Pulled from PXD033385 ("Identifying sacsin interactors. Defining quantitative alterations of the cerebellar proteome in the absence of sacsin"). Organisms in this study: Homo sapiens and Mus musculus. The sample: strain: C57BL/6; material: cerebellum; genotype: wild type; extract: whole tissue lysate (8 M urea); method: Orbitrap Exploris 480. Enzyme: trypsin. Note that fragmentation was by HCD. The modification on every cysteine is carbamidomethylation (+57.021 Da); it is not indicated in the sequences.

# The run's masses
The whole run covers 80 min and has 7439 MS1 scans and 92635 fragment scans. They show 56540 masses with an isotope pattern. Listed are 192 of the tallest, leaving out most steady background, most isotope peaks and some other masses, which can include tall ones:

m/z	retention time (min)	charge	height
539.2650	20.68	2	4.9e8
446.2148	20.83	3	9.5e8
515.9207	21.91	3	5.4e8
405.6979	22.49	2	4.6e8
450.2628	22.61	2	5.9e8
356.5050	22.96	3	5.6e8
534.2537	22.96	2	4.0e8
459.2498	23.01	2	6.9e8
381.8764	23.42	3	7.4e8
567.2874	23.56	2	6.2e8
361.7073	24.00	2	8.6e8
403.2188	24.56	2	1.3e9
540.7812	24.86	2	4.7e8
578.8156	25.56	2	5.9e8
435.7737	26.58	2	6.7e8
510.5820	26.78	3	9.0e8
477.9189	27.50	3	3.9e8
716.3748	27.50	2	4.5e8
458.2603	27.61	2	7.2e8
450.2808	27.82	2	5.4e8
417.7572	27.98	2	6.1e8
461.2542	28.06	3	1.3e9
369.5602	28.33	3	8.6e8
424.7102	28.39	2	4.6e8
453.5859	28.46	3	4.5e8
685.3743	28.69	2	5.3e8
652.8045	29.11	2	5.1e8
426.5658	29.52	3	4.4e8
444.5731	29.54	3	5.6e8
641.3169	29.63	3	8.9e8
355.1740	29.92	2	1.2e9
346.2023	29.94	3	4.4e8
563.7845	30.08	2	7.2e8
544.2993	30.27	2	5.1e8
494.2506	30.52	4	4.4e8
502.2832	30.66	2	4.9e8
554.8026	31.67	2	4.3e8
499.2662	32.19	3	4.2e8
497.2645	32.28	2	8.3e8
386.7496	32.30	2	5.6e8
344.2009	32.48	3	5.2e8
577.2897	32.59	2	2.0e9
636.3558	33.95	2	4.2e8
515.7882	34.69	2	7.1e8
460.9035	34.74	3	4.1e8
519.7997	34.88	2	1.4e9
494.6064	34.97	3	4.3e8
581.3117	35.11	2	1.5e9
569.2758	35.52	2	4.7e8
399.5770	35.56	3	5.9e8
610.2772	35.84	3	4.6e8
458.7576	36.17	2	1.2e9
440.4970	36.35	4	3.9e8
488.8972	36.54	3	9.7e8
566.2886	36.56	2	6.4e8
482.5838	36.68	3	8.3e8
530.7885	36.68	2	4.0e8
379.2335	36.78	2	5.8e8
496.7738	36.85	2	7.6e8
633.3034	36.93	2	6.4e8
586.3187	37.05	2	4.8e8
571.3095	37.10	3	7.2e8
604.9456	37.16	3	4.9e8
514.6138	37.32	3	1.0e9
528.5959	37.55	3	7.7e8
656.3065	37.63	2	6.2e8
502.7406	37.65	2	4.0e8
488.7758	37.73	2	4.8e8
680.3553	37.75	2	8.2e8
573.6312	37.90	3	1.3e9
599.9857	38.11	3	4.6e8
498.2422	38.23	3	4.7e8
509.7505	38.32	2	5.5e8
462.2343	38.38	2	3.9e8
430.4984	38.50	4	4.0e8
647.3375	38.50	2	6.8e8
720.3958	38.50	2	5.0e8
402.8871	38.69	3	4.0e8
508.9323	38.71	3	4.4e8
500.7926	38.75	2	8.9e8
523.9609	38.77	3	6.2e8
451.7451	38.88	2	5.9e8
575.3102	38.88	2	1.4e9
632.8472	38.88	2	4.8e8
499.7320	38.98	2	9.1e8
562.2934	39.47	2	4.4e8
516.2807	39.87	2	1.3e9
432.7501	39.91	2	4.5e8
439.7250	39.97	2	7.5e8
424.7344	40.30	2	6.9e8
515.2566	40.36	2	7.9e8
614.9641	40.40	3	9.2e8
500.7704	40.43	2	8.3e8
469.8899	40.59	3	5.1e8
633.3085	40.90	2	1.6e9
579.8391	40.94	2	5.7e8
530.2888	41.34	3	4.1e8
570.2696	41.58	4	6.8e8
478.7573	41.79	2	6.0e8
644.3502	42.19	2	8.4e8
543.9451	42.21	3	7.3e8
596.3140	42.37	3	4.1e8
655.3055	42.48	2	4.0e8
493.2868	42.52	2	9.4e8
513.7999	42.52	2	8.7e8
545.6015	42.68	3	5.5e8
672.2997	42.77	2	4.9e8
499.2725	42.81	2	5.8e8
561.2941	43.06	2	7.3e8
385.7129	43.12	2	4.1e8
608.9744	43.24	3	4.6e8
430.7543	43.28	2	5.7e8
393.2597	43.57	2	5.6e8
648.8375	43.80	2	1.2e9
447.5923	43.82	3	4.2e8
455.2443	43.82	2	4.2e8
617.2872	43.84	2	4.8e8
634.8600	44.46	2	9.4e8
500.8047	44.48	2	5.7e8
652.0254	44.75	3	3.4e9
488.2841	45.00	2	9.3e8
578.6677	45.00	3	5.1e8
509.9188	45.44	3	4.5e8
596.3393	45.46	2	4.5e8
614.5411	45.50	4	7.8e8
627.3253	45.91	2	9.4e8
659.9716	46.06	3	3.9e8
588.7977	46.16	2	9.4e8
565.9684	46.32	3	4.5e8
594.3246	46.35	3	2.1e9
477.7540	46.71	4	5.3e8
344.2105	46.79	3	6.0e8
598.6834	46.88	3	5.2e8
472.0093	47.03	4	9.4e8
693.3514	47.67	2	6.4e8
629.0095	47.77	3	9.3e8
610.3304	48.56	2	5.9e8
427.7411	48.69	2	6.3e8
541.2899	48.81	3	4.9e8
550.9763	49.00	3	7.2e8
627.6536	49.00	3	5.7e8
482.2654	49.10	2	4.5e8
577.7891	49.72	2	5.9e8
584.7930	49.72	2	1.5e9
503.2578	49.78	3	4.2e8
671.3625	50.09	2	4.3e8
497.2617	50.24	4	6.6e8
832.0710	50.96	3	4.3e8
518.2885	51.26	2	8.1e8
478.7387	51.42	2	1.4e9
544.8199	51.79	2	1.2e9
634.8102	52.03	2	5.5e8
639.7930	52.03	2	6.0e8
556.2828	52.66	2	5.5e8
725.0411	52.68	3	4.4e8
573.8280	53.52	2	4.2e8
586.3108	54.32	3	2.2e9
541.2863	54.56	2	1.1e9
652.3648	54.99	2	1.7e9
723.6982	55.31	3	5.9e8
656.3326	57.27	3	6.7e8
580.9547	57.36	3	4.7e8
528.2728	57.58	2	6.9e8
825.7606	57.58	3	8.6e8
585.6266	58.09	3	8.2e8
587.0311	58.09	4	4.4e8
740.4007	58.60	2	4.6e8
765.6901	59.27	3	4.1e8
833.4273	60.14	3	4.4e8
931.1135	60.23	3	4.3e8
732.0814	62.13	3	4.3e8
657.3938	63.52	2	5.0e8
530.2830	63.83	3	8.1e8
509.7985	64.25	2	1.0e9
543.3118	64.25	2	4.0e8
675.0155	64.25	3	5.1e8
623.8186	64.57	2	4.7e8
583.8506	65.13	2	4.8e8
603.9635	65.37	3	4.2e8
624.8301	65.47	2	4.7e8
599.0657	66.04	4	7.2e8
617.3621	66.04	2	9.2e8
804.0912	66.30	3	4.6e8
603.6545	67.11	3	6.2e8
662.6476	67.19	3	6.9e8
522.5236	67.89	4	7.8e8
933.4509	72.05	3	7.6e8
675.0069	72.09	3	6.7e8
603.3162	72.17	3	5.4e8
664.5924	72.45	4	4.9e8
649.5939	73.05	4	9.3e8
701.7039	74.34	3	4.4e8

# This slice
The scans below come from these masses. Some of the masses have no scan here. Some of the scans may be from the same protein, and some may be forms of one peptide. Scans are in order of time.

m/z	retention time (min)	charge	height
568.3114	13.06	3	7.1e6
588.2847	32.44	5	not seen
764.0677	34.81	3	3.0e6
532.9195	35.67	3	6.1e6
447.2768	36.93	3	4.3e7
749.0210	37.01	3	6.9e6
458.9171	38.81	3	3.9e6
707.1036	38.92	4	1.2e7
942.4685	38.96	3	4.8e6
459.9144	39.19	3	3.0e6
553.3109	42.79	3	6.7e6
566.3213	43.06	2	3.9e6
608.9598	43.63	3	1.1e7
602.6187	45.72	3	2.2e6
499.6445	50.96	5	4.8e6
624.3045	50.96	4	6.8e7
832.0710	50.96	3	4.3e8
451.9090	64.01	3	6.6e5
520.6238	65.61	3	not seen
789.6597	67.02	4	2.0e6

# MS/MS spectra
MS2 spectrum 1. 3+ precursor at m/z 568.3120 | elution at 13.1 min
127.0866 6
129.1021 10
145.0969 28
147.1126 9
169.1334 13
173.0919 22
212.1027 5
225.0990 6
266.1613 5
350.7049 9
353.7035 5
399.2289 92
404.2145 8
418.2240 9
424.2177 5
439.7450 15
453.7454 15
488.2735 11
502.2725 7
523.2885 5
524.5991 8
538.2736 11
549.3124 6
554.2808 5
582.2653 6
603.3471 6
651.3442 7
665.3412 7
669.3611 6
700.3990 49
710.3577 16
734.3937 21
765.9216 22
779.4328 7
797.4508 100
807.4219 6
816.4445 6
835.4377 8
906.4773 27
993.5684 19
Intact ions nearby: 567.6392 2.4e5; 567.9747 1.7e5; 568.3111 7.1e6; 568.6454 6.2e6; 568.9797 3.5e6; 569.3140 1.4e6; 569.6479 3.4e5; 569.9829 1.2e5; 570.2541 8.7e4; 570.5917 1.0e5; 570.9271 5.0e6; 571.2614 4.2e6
Labelled peaks: 129.1021 (y1-H2O), 145.0969 (a2), 147.1126 (y1), 173.0919 (b2), 212.1027 (b3-H2O), 225.0990 (int SH), 266.1613 (int HK), 350.7049 (y6^2), 399.2289 (y7^2), 404.2145 (b8^2), 424.2177 (int PPTQ), 453.7454 (b9^2), 502.2725 (b10^2), 523.2885 (int PPTQV), 582.2653 (b6), 603.3471 (y5), 651.3442 (int PPTQVQ), 665.3412 (b13^2), 700.3990 (y6), 710.3577 (b7), 765.9216 (y14^2), 779.4328 (y7-H2O), 797.4508 (y7), 807.4219 (b8), 816.4445 (y15^2), 906.4773 (b9), 993.5684 (y9)
Call: ATGQSHKPVPPTQVQK (0.99)

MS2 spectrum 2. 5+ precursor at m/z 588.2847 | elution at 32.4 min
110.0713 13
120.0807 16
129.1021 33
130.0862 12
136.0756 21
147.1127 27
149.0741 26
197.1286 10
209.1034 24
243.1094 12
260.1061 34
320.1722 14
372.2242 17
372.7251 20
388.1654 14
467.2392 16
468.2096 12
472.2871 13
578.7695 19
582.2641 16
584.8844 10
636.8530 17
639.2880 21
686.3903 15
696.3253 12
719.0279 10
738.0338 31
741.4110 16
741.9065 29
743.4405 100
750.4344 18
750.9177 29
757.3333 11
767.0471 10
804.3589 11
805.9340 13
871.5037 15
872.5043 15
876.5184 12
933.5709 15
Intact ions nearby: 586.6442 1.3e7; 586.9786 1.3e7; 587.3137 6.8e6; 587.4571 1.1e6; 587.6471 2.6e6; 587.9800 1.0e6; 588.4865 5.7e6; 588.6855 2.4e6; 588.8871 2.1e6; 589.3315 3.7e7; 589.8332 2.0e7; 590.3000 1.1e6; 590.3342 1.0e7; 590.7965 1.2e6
Labelled peaks: 110.0713 (imm(H)), 120.0807 (imm(F)), 129.1021 (y1-H2O), 130.0862 (y1-NH3), 136.0756 (imm(Y)), 147.1127 (y1), 320.1722 (b2), 467.2392 (b3), 582.2641 (b4), 584.8844 (p-NH3^5), 639.2880 (b5), 719.0279 (y19^3), 738.0338 (y20^3), 767.0471 (y21^3), 804.3589 (b21^3)
Call: RYFDGSGGNNHAVEHYRETGYPLAVK (0.90)

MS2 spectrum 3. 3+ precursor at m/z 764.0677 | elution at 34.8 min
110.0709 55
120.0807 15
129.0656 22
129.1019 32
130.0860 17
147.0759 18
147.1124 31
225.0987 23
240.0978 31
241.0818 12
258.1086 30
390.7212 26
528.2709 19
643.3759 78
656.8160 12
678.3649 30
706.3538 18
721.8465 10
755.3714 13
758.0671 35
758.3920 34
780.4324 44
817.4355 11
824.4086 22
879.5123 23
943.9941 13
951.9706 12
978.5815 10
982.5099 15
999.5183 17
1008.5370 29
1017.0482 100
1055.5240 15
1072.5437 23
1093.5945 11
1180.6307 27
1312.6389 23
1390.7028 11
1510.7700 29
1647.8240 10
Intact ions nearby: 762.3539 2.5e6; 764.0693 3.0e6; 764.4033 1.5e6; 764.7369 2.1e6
Labelled peaks: 110.0709 (imm(H)), 120.0807 (imm(F)), 129.1019 (y1-H2O), 130.0860 (y1-NH3), 147.1124 (y1), 240.0978 (b2-H2O), 241.0818 (b2-NH3), 258.1086 (b2), 390.7212 (y7^2), 643.3759 (y6), 656.8160 (b12^2), 678.3649 (y19^3), 706.3538 (b13^2), 758.0671 (p-H2O^3), 758.3920 (p-NH3^3), 780.4324 (y7), 817.4355 (b8-H2O), 824.4086 (b15^2), 879.5123 (y8), 951.9706 (b18^2), 978.5815 (y9), 982.5099 (b9), 999.5183 (b19-H2O^2), 1008.5370 (b19^2), 1017.0482 (y19^2), 1072.5437 (b20^2), 1093.5945 (y10), 1180.6307 (y11), 1312.6389 (b12), 1510.7700 (b14), 1647.8240 (b15)
Call: EQPVRGPAFQSDVVHPASLQK (0.99)

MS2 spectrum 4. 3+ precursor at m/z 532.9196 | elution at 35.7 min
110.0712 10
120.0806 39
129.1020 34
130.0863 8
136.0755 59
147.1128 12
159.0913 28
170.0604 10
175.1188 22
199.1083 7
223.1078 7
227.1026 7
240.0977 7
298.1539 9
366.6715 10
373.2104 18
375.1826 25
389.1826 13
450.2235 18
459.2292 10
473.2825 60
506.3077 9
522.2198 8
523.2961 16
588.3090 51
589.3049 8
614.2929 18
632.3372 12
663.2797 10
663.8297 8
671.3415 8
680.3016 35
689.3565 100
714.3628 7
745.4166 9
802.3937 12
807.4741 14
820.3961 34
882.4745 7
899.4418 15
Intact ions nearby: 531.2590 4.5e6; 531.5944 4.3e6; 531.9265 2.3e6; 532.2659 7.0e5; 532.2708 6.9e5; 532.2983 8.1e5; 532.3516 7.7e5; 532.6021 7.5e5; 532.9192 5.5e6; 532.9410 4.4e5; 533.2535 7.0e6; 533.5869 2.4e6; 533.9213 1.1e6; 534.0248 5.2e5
Labelled peaks: 136.0755 (imm(Y)), 159.0913 (imm(W)), 175.1188 (y1), 298.1539 (b2-NH3), 389.1826 (b6^2), 450.2235 (y8-H2O^2), 459.2292 (y8^2), 473.2825 (y4), 588.3090 (y5), 663.2797 (b5-NH3), 671.3415 (y6-H2O), 680.3016 (b5), 689.3565 (y6), 802.3937 (y7-H2O), 820.3961 (y7), 899.4418 (y8-H2O)
Call: WKSDYPMTDGQLR (0.99)

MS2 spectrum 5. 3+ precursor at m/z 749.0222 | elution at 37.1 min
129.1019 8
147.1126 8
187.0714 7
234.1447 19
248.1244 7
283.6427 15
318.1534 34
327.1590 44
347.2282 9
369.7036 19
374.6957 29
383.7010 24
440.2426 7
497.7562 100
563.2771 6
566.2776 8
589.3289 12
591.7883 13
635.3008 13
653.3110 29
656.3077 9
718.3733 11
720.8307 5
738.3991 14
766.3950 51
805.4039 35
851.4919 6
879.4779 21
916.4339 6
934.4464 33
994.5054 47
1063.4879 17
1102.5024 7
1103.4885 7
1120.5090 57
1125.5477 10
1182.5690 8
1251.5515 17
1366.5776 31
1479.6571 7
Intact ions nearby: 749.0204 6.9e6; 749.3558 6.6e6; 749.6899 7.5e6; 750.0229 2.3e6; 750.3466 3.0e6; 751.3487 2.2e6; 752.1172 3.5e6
Labelled peaks: 129.1019 (y1-H2O), 147.1126 (y1), 187.0714 (int GE), 234.1447 (y2), 248.1244 (b4^2), 283.6427 (b5^2), 318.1534 (b6-H2O^2), 327.1590 (b6^2), 347.2282 (y3), 374.6957 (b7-H2O^2), 383.7010 (b7^2), 440.2426 (b8^2), 497.7562 (b9^2), 563.2771 (b10^2), 566.2776 (b5), 589.3289 (y5), 591.7883 (b11^2), 635.3008 (b6-H2O), 653.3110 (b6), 656.3077 (b12^2), 718.3733 (y6), 720.8307 (b13^2), 738.3991 (a7), 766.3950 (b7), 805.4039 (y7), 879.4779 (b8), 916.4339 (y8-H2O), 934.4464 (y8), 994.5054 (b9), 1063.4879 (y9), 1102.5024 (y10-H2O), 1103.4885 (y10-NH3), 1120.5090 (y10), 1125.5477 (b10), 1182.5690 (b11), 1251.5515 (y11), 1366.5776 (y12), 1479.6571 (y13)
Call: RSHNASIIDMGEESENQLSK (0.99)

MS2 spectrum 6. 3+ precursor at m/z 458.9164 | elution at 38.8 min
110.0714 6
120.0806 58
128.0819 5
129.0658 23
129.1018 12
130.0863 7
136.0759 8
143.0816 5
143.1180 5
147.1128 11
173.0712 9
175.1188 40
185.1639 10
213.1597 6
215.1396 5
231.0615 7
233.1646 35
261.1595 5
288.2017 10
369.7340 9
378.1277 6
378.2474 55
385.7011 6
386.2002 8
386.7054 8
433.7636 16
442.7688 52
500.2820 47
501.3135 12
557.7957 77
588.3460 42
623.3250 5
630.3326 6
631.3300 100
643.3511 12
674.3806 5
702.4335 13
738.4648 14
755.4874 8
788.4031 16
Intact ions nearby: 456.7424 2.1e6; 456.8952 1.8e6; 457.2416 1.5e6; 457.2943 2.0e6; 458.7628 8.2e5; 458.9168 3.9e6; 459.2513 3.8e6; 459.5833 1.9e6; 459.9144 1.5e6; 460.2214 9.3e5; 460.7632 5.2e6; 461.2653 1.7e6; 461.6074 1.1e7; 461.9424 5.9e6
Labelled peaks: 120.0806 (imm(F)), 175.1188 (y1), 215.1396 (int TI), 231.0615 (int DD), 233.1646 (a2), 261.1595 (b2), 369.7340 (y6-NH3^2), 378.1277 (int FDD), 378.2474 (y6^2), 433.7636 (y7-H2O^2), 442.7688 (y7^2), 500.2820 (y8^2), 557.7957 (y9^2), 631.3300 (y10^2), 738.4648 (y6-NH3), 755.4874 (y6)
Call: IFDDEPTIIRR (0.99)

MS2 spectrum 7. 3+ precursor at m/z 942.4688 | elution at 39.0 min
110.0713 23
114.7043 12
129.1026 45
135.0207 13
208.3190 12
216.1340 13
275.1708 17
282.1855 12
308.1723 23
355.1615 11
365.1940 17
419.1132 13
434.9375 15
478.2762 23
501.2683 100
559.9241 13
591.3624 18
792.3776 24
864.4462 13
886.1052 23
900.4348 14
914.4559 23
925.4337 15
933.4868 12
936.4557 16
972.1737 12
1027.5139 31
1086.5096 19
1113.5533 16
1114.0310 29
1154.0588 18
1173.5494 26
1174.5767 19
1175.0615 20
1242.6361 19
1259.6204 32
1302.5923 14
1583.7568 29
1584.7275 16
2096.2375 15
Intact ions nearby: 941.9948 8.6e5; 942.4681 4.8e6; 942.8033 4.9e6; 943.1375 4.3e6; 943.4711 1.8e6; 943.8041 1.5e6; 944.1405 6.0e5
Labelled peaks: 110.0713 (imm(H)), 129.1026 (y1-H2O), 216.1340 (int SK), 275.1708 (y2), 308.1723 (b3), 355.1615 (int PEQ), 365.1940 (b4), 478.2762 (b5), 501.2683 (y4), 591.3624 (b6), 792.3776 (y15^2), 864.4462 (b9), 914.4559 (y8), 936.4557 (p-H2O^3), 1027.5139 (b10), 1086.5096 (y10), 1113.5533 (b22^2), 1154.0588 (b23-H2O^2), 1173.5494 (y11), 1174.5767 (y22^2), 1242.6361 (b12), 1259.6204 (y24^2), 1302.5923 (y12), 1583.7568 (y15)
Call: LGHGLLSGEYSKPALESGDGEQVPEQK (0.99)

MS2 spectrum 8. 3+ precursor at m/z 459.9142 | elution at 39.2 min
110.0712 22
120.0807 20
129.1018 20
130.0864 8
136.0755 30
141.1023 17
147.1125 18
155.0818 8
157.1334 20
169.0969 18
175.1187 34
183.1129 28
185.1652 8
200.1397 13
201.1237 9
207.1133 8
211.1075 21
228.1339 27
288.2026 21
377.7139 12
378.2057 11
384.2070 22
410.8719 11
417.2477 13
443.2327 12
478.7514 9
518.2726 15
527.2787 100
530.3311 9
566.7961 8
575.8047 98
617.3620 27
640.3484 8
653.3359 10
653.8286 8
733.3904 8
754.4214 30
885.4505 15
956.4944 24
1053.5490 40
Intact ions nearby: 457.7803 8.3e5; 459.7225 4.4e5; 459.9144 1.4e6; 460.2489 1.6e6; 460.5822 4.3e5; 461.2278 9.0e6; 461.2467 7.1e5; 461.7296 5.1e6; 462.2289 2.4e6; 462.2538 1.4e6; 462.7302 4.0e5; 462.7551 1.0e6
Labelled peaks: 110.0712 (imm(H)), 141.1023 (int PA-CO), 169.0969 (int PA), 175.1187 (y1), 183.1129 (int SI-H2O), 200.1397 (a2), 201.1237 (int SI), 211.1075 (b2-NH3), 228.1339 (b2), 377.7139 (y6^2), 384.2070 (y10^3), 417.2477 (y3), 443.2327 (y7^2), 478.7514 (y8^2), 518.2726 (y9-H2O^2), 527.2787 (y9^2), 530.3311 (y4), 566.7961 (y10-H2O^2), 575.8047 (y10^2), 617.3620 (y5), 754.4214 (y6), 885.4505 (y7), 956.4944 (y8), 1053.5490 (y9)
Call: INPPAMHSILER (0.99)

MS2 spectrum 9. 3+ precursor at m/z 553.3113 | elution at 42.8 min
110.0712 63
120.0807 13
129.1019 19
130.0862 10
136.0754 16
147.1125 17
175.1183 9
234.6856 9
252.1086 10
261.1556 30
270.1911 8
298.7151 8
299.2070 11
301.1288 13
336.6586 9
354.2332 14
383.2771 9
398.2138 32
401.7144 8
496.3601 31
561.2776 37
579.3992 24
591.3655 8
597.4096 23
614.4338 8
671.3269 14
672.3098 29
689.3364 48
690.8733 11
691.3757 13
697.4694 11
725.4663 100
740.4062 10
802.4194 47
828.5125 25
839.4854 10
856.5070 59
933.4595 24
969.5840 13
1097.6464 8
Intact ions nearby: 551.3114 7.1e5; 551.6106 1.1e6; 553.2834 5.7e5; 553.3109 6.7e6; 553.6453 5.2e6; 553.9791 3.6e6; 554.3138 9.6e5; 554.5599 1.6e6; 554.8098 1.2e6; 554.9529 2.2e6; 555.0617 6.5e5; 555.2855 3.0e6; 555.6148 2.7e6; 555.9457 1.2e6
Labelled peaks: 110.0712 (imm(H)), 129.1019 (y1-H2O), 130.0862 (y1-NH3), 136.0754 (imm(Y)), 147.1125 (y1), 252.1086 (int HN), 261.1556 (y2), 270.1911 (b2), 299.2070 (b5^2), 301.1288 (int YH), 336.6586 (y5-NH3^2), 354.2332 (b6-H2O^2), 383.2771 (b3), 398.2138 (y3), 401.7144 (y6^2), 496.3601 (b4), 561.2776 (y4), 579.3992 (b5-H2O), 597.4096 (b5), 672.3098 (y5-NH3), 689.3364 (y5), 690.8733 (b11-NH3^2), 691.3757 (b11-NH3^2+i), 697.4694 (a6), 725.4663 (b6), 802.4194 (y6), 828.5125 (a7), 839.4854 (b7-NH3), 856.5070 (b7), 933.4595 (y7), 969.5840 (b8), 1097.6464 (b9)
Call: IRIITQMLQYHNK (0.99)

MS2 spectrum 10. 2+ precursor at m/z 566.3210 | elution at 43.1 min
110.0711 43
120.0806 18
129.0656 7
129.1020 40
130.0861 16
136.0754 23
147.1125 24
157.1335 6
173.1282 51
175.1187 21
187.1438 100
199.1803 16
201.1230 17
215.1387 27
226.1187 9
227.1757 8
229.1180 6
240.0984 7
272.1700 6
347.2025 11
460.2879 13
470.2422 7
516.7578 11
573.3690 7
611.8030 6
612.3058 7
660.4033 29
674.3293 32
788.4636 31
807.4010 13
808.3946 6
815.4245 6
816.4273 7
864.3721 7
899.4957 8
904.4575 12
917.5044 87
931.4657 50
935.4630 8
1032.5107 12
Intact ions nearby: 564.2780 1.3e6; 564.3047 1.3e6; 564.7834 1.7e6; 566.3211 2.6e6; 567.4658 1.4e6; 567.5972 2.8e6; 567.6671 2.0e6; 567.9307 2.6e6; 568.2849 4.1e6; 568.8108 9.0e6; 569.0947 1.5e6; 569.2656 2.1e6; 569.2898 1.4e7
Labelled peaks: 173.1282 (int SL-CO), 175.1187 (y1), 187.1438 (a2), 199.1803 (int LL-CO), 201.1230 (int SL), 215.1387 (b2), 227.1757 (int LL), 347.2025 (y3), 460.2879 (y4), 573.3690 (y5), 660.4033 (y6), 788.4636 (y7), 899.4957 (y8-H2O), 917.5044 (y8)
Call: TIEQSLLATR (0.99)

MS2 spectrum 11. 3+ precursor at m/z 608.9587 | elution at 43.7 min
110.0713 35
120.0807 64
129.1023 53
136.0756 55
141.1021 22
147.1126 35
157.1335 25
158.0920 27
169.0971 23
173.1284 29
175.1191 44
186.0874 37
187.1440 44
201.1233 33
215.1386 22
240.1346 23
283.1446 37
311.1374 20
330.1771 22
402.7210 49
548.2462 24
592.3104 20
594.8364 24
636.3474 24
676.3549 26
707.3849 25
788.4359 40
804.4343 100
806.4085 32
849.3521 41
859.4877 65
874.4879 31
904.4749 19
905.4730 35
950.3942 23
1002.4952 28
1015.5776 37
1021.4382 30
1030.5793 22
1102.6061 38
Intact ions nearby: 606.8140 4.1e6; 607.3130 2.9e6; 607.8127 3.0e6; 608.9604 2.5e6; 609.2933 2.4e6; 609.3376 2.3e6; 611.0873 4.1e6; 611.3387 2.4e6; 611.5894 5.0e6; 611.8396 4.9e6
Labelled peaks: 120.0807 (imm(F)), 129.1023 (y1-H2O), 147.1126 (y1), 240.1346 (int APA), 402.7210 (y7^2), 548.2462 (b4), 636.3474 (y5), 707.3849 (y6), 804.4343 (y7), 849.3521 (b6), 950.3942 (b7), 1021.4382 (b8)
Call: RDEFWDTAPAFEGRK (0.99)

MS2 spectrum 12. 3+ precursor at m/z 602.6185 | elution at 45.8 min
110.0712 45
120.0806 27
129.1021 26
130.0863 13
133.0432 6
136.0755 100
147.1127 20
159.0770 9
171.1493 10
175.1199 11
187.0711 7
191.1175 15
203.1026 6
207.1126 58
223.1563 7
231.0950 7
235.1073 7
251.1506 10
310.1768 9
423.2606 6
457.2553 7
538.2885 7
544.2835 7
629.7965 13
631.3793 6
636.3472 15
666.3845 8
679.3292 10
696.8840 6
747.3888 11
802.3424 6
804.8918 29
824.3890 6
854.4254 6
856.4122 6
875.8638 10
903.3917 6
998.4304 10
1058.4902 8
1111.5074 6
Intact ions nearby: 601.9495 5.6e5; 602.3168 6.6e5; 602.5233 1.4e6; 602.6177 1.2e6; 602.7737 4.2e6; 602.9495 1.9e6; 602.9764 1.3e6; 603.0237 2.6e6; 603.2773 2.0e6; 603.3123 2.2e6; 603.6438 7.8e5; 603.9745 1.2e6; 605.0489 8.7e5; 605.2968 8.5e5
Labelled peaks: 110.0712 (imm(H)), 120.0806 (imm(F)), 175.1199 (y1), 191.1175 (a2), 457.2553 (y4), 544.2835 (y5), 629.7965 (y11^2), 679.3292 (y12^2), 998.4304 (y9), 1111.5074 (y10)
Call: AFTEVFLDDSHSPANR (0.90)

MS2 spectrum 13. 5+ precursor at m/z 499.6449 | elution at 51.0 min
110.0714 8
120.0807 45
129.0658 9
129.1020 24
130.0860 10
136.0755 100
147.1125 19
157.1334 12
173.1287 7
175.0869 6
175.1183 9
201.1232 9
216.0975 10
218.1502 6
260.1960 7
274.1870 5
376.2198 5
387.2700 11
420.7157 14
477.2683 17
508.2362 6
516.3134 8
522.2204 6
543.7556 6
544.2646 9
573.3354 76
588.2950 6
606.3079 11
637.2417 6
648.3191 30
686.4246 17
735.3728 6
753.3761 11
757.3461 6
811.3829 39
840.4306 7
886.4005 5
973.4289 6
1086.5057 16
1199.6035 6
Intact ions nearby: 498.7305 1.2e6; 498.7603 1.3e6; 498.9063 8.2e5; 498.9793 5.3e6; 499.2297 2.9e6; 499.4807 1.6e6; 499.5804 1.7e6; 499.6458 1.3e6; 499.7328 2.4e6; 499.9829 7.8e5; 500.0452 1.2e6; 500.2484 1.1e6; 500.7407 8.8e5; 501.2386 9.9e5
Labelled peaks: 120.0807 (imm(F)), 129.0658 (int AG), 129.1020 (y1-H2O), 130.0860 (y1-NH3), 147.1125 (y1), 173.1287 (a2), 201.1232 (b2), 216.0975 (int SQ), 218.1502 (y2), 376.2198 (y4), 477.2683 (y5), 508.2362 (b9^2), 543.7556 (b10^2), 588.2950 (y6-H2O), 606.3079 (y6), 648.3191 (y13^2), 735.3728 (y7-H2O), 753.3761 (y7), 1086.5057 (b10), 1199.6035 (b11)
Call: LSELDDRADALQAGASQFETSAAK (0.90)

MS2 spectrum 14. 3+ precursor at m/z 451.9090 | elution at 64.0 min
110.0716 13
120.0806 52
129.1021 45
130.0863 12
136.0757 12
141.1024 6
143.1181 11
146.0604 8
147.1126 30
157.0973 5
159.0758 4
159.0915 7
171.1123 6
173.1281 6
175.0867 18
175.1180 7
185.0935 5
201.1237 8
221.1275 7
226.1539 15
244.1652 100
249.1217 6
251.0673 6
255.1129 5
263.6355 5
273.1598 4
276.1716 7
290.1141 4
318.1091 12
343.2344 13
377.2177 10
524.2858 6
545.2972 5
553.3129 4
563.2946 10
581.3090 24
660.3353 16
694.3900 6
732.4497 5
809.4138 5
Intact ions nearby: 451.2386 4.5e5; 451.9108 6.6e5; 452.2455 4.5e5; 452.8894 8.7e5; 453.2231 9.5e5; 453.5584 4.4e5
Labelled peaks: 120.0806 (imm(F)), 129.1021 (y1-H2O), 130.0863 (y1-NH3), 143.1181 (int GL-CO), 147.1126 (y1), 159.0915 (imm(W)), 171.1123 (int GL), 221.1275 (int FT-CO), 226.1539 (y2-H2O), 244.1652 (y2), 249.1217 (int FT), 273.1598 (y4^2), 276.1716 (b2), 290.1141 (int DW(+15.99)-CO), 318.1091 (int DW(+15.99)), 343.2344 (y3), 377.2177 (b3), 524.2858 (b4), 553.3129 (a5), 563.2946 (b5-H2O), 581.3090 (b5), 660.3353 (y5), 694.3900 (b6), 809.4138 (b7)
Call: KFTFGLDW(+15.99)VPK (0.90)

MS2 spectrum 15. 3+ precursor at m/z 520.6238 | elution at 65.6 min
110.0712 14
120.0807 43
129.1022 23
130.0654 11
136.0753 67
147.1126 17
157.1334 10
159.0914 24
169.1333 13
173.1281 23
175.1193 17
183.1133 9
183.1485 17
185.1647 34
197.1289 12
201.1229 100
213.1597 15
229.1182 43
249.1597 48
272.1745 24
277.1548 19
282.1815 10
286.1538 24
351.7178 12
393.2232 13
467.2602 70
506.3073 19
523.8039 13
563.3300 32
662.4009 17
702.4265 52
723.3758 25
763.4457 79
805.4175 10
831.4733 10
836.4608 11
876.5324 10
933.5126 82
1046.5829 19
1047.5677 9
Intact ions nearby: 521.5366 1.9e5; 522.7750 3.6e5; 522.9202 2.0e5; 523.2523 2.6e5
Labelled peaks: 129.1022 (y1-H2O), 136.0753 (imm(Y)), 147.1126 (y1), 159.0914 (imm(W)), 185.1647 (int LV-CO), 201.1229 (a2), 213.1597 (int LV), 229.1182 (b2), 286.1538 (int VW), 467.2602 (y7^2), 523.8039 (y8^2), 723.3758 (y5), 836.4608 (y6), 933.5126 (y7)
Call: DLVWLPIEQYRK (0.99)

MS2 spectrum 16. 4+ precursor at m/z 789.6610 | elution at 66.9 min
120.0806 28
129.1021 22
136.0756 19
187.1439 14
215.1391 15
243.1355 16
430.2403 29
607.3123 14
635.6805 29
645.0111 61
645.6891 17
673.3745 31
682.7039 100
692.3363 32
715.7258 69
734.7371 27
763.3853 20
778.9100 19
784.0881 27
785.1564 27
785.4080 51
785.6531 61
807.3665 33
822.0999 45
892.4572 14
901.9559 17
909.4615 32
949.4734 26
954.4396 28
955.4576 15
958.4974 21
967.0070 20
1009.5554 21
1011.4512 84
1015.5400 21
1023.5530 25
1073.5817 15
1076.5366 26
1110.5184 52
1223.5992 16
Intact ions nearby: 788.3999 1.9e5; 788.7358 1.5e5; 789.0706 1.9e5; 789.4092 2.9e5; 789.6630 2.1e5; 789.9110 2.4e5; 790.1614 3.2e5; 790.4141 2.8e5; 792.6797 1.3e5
Labelled peaks: 120.0806 (imm(F)), 136.0756 (imm(Y)), 430.2403 (y4), 607.3123 (b16^3), 645.0111 (b17^3), 682.7039 (b18^3), 692.3363 (y6), 715.7258 (b19^3), 734.7371 (b20^3), 785.1564 (p-H2O^4), 785.4080 (p-NH3^4), 785.6531 (p-NH3^4+i), 807.3665 (y7), 822.0999 (b22^3), 901.9559 (b16-NH3^2), 909.4615 (b24^3), 954.4396 (y8), 958.4974 (b17-NH3^2), 967.0070 (b17^2), 1011.4512 (y9), 1023.5530 (b18^2), 1110.5184 (y10), 1223.5992 (y11)
Call: QRYTQSNGRRPFGISALIVGFDFDGTPR (0.90)

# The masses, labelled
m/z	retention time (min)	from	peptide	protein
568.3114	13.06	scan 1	ATGQSHKPVPPTQVQK	Cadps
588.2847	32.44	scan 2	RYFDGSGGNNHAVEHYRETGYPLAVK	Usp5
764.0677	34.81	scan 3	EQPVRGPAFQSDVVHPASLQK	Atg2b
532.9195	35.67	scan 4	WKSDYPMTDGQLR	Ubtd1 (or a close relative)
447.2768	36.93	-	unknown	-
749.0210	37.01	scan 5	RSHNASIIDMGEESENQLSK	Cadps
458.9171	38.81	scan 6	IFDDEPTIIRR	Cmpk2
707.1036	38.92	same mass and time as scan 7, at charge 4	LGHGLLSGEYSKPALESGDGEQVPEQK	Usp5
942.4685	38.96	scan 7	LGHGLLSGEYSKPALESGDGEQVPEQK	Usp5
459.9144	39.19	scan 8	INPPAMHSILER	Atg2b
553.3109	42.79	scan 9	IRIITQMLQYHNK	Kcnma1
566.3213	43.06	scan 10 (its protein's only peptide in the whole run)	TIEQSLLATR	Abtb3 (rests on one peptide)
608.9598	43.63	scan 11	RDEFWDTAPAFEGRK	Ubtd1 (or a close relative)
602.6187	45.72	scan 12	AFTEVFLDDSHSPANR	Atg2b
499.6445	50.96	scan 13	LSELDDRADALQAGASQFETSAAK	Vamp2 (or a close relative)
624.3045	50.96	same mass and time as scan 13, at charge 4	LSELDDRADALQAGASQFETSAAK	Vamp2 (or a close relative)
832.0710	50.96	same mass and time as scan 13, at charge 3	LSELDDRADALQAGASQFETSAAK	Vamp2 (or a close relative)
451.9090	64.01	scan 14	KFTFGLDW(+15.99)VPK	Usp5 (or a close relative)
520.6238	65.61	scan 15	DLVWLPIEQYRK	Atg2b
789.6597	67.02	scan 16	QRYTQSNGRRPFGISALIVGFDFDGTPR	Psma7

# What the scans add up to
- Scans 1 and 5: 2 peptides of Calcium-dependent secretion activator 1 (Cadps, Q80TJ1). These scans cover residues 370-389 and 620-635 of its 1355 residues.
- Scans 2, 7 and 14: 3 peptides of Ubiquitin carboxyl-terminal hydrolase 5 (Usp5, P56399). These scans cover residues 222-247, 380-406 and 575-585 of its 858 residues. 1 of the peptides could also come from a close relative.
- Scans 3, 8, 12 and 15: 4 peptides of Autophagy-related protein 2 homolog B (Atg2b, Q80XK6). These scans cover residues 467-487, 723-738, 851-862 and 1903-1914 of its 2075 residues.
- Scans 4 and 11: 2 peptides of Ubiquitin domain-containing protein 1 (Ubtd1, Q91WB7). These scans cover residues 36-48 and 51-65 of its 227 residues. Each could also come from a close relative.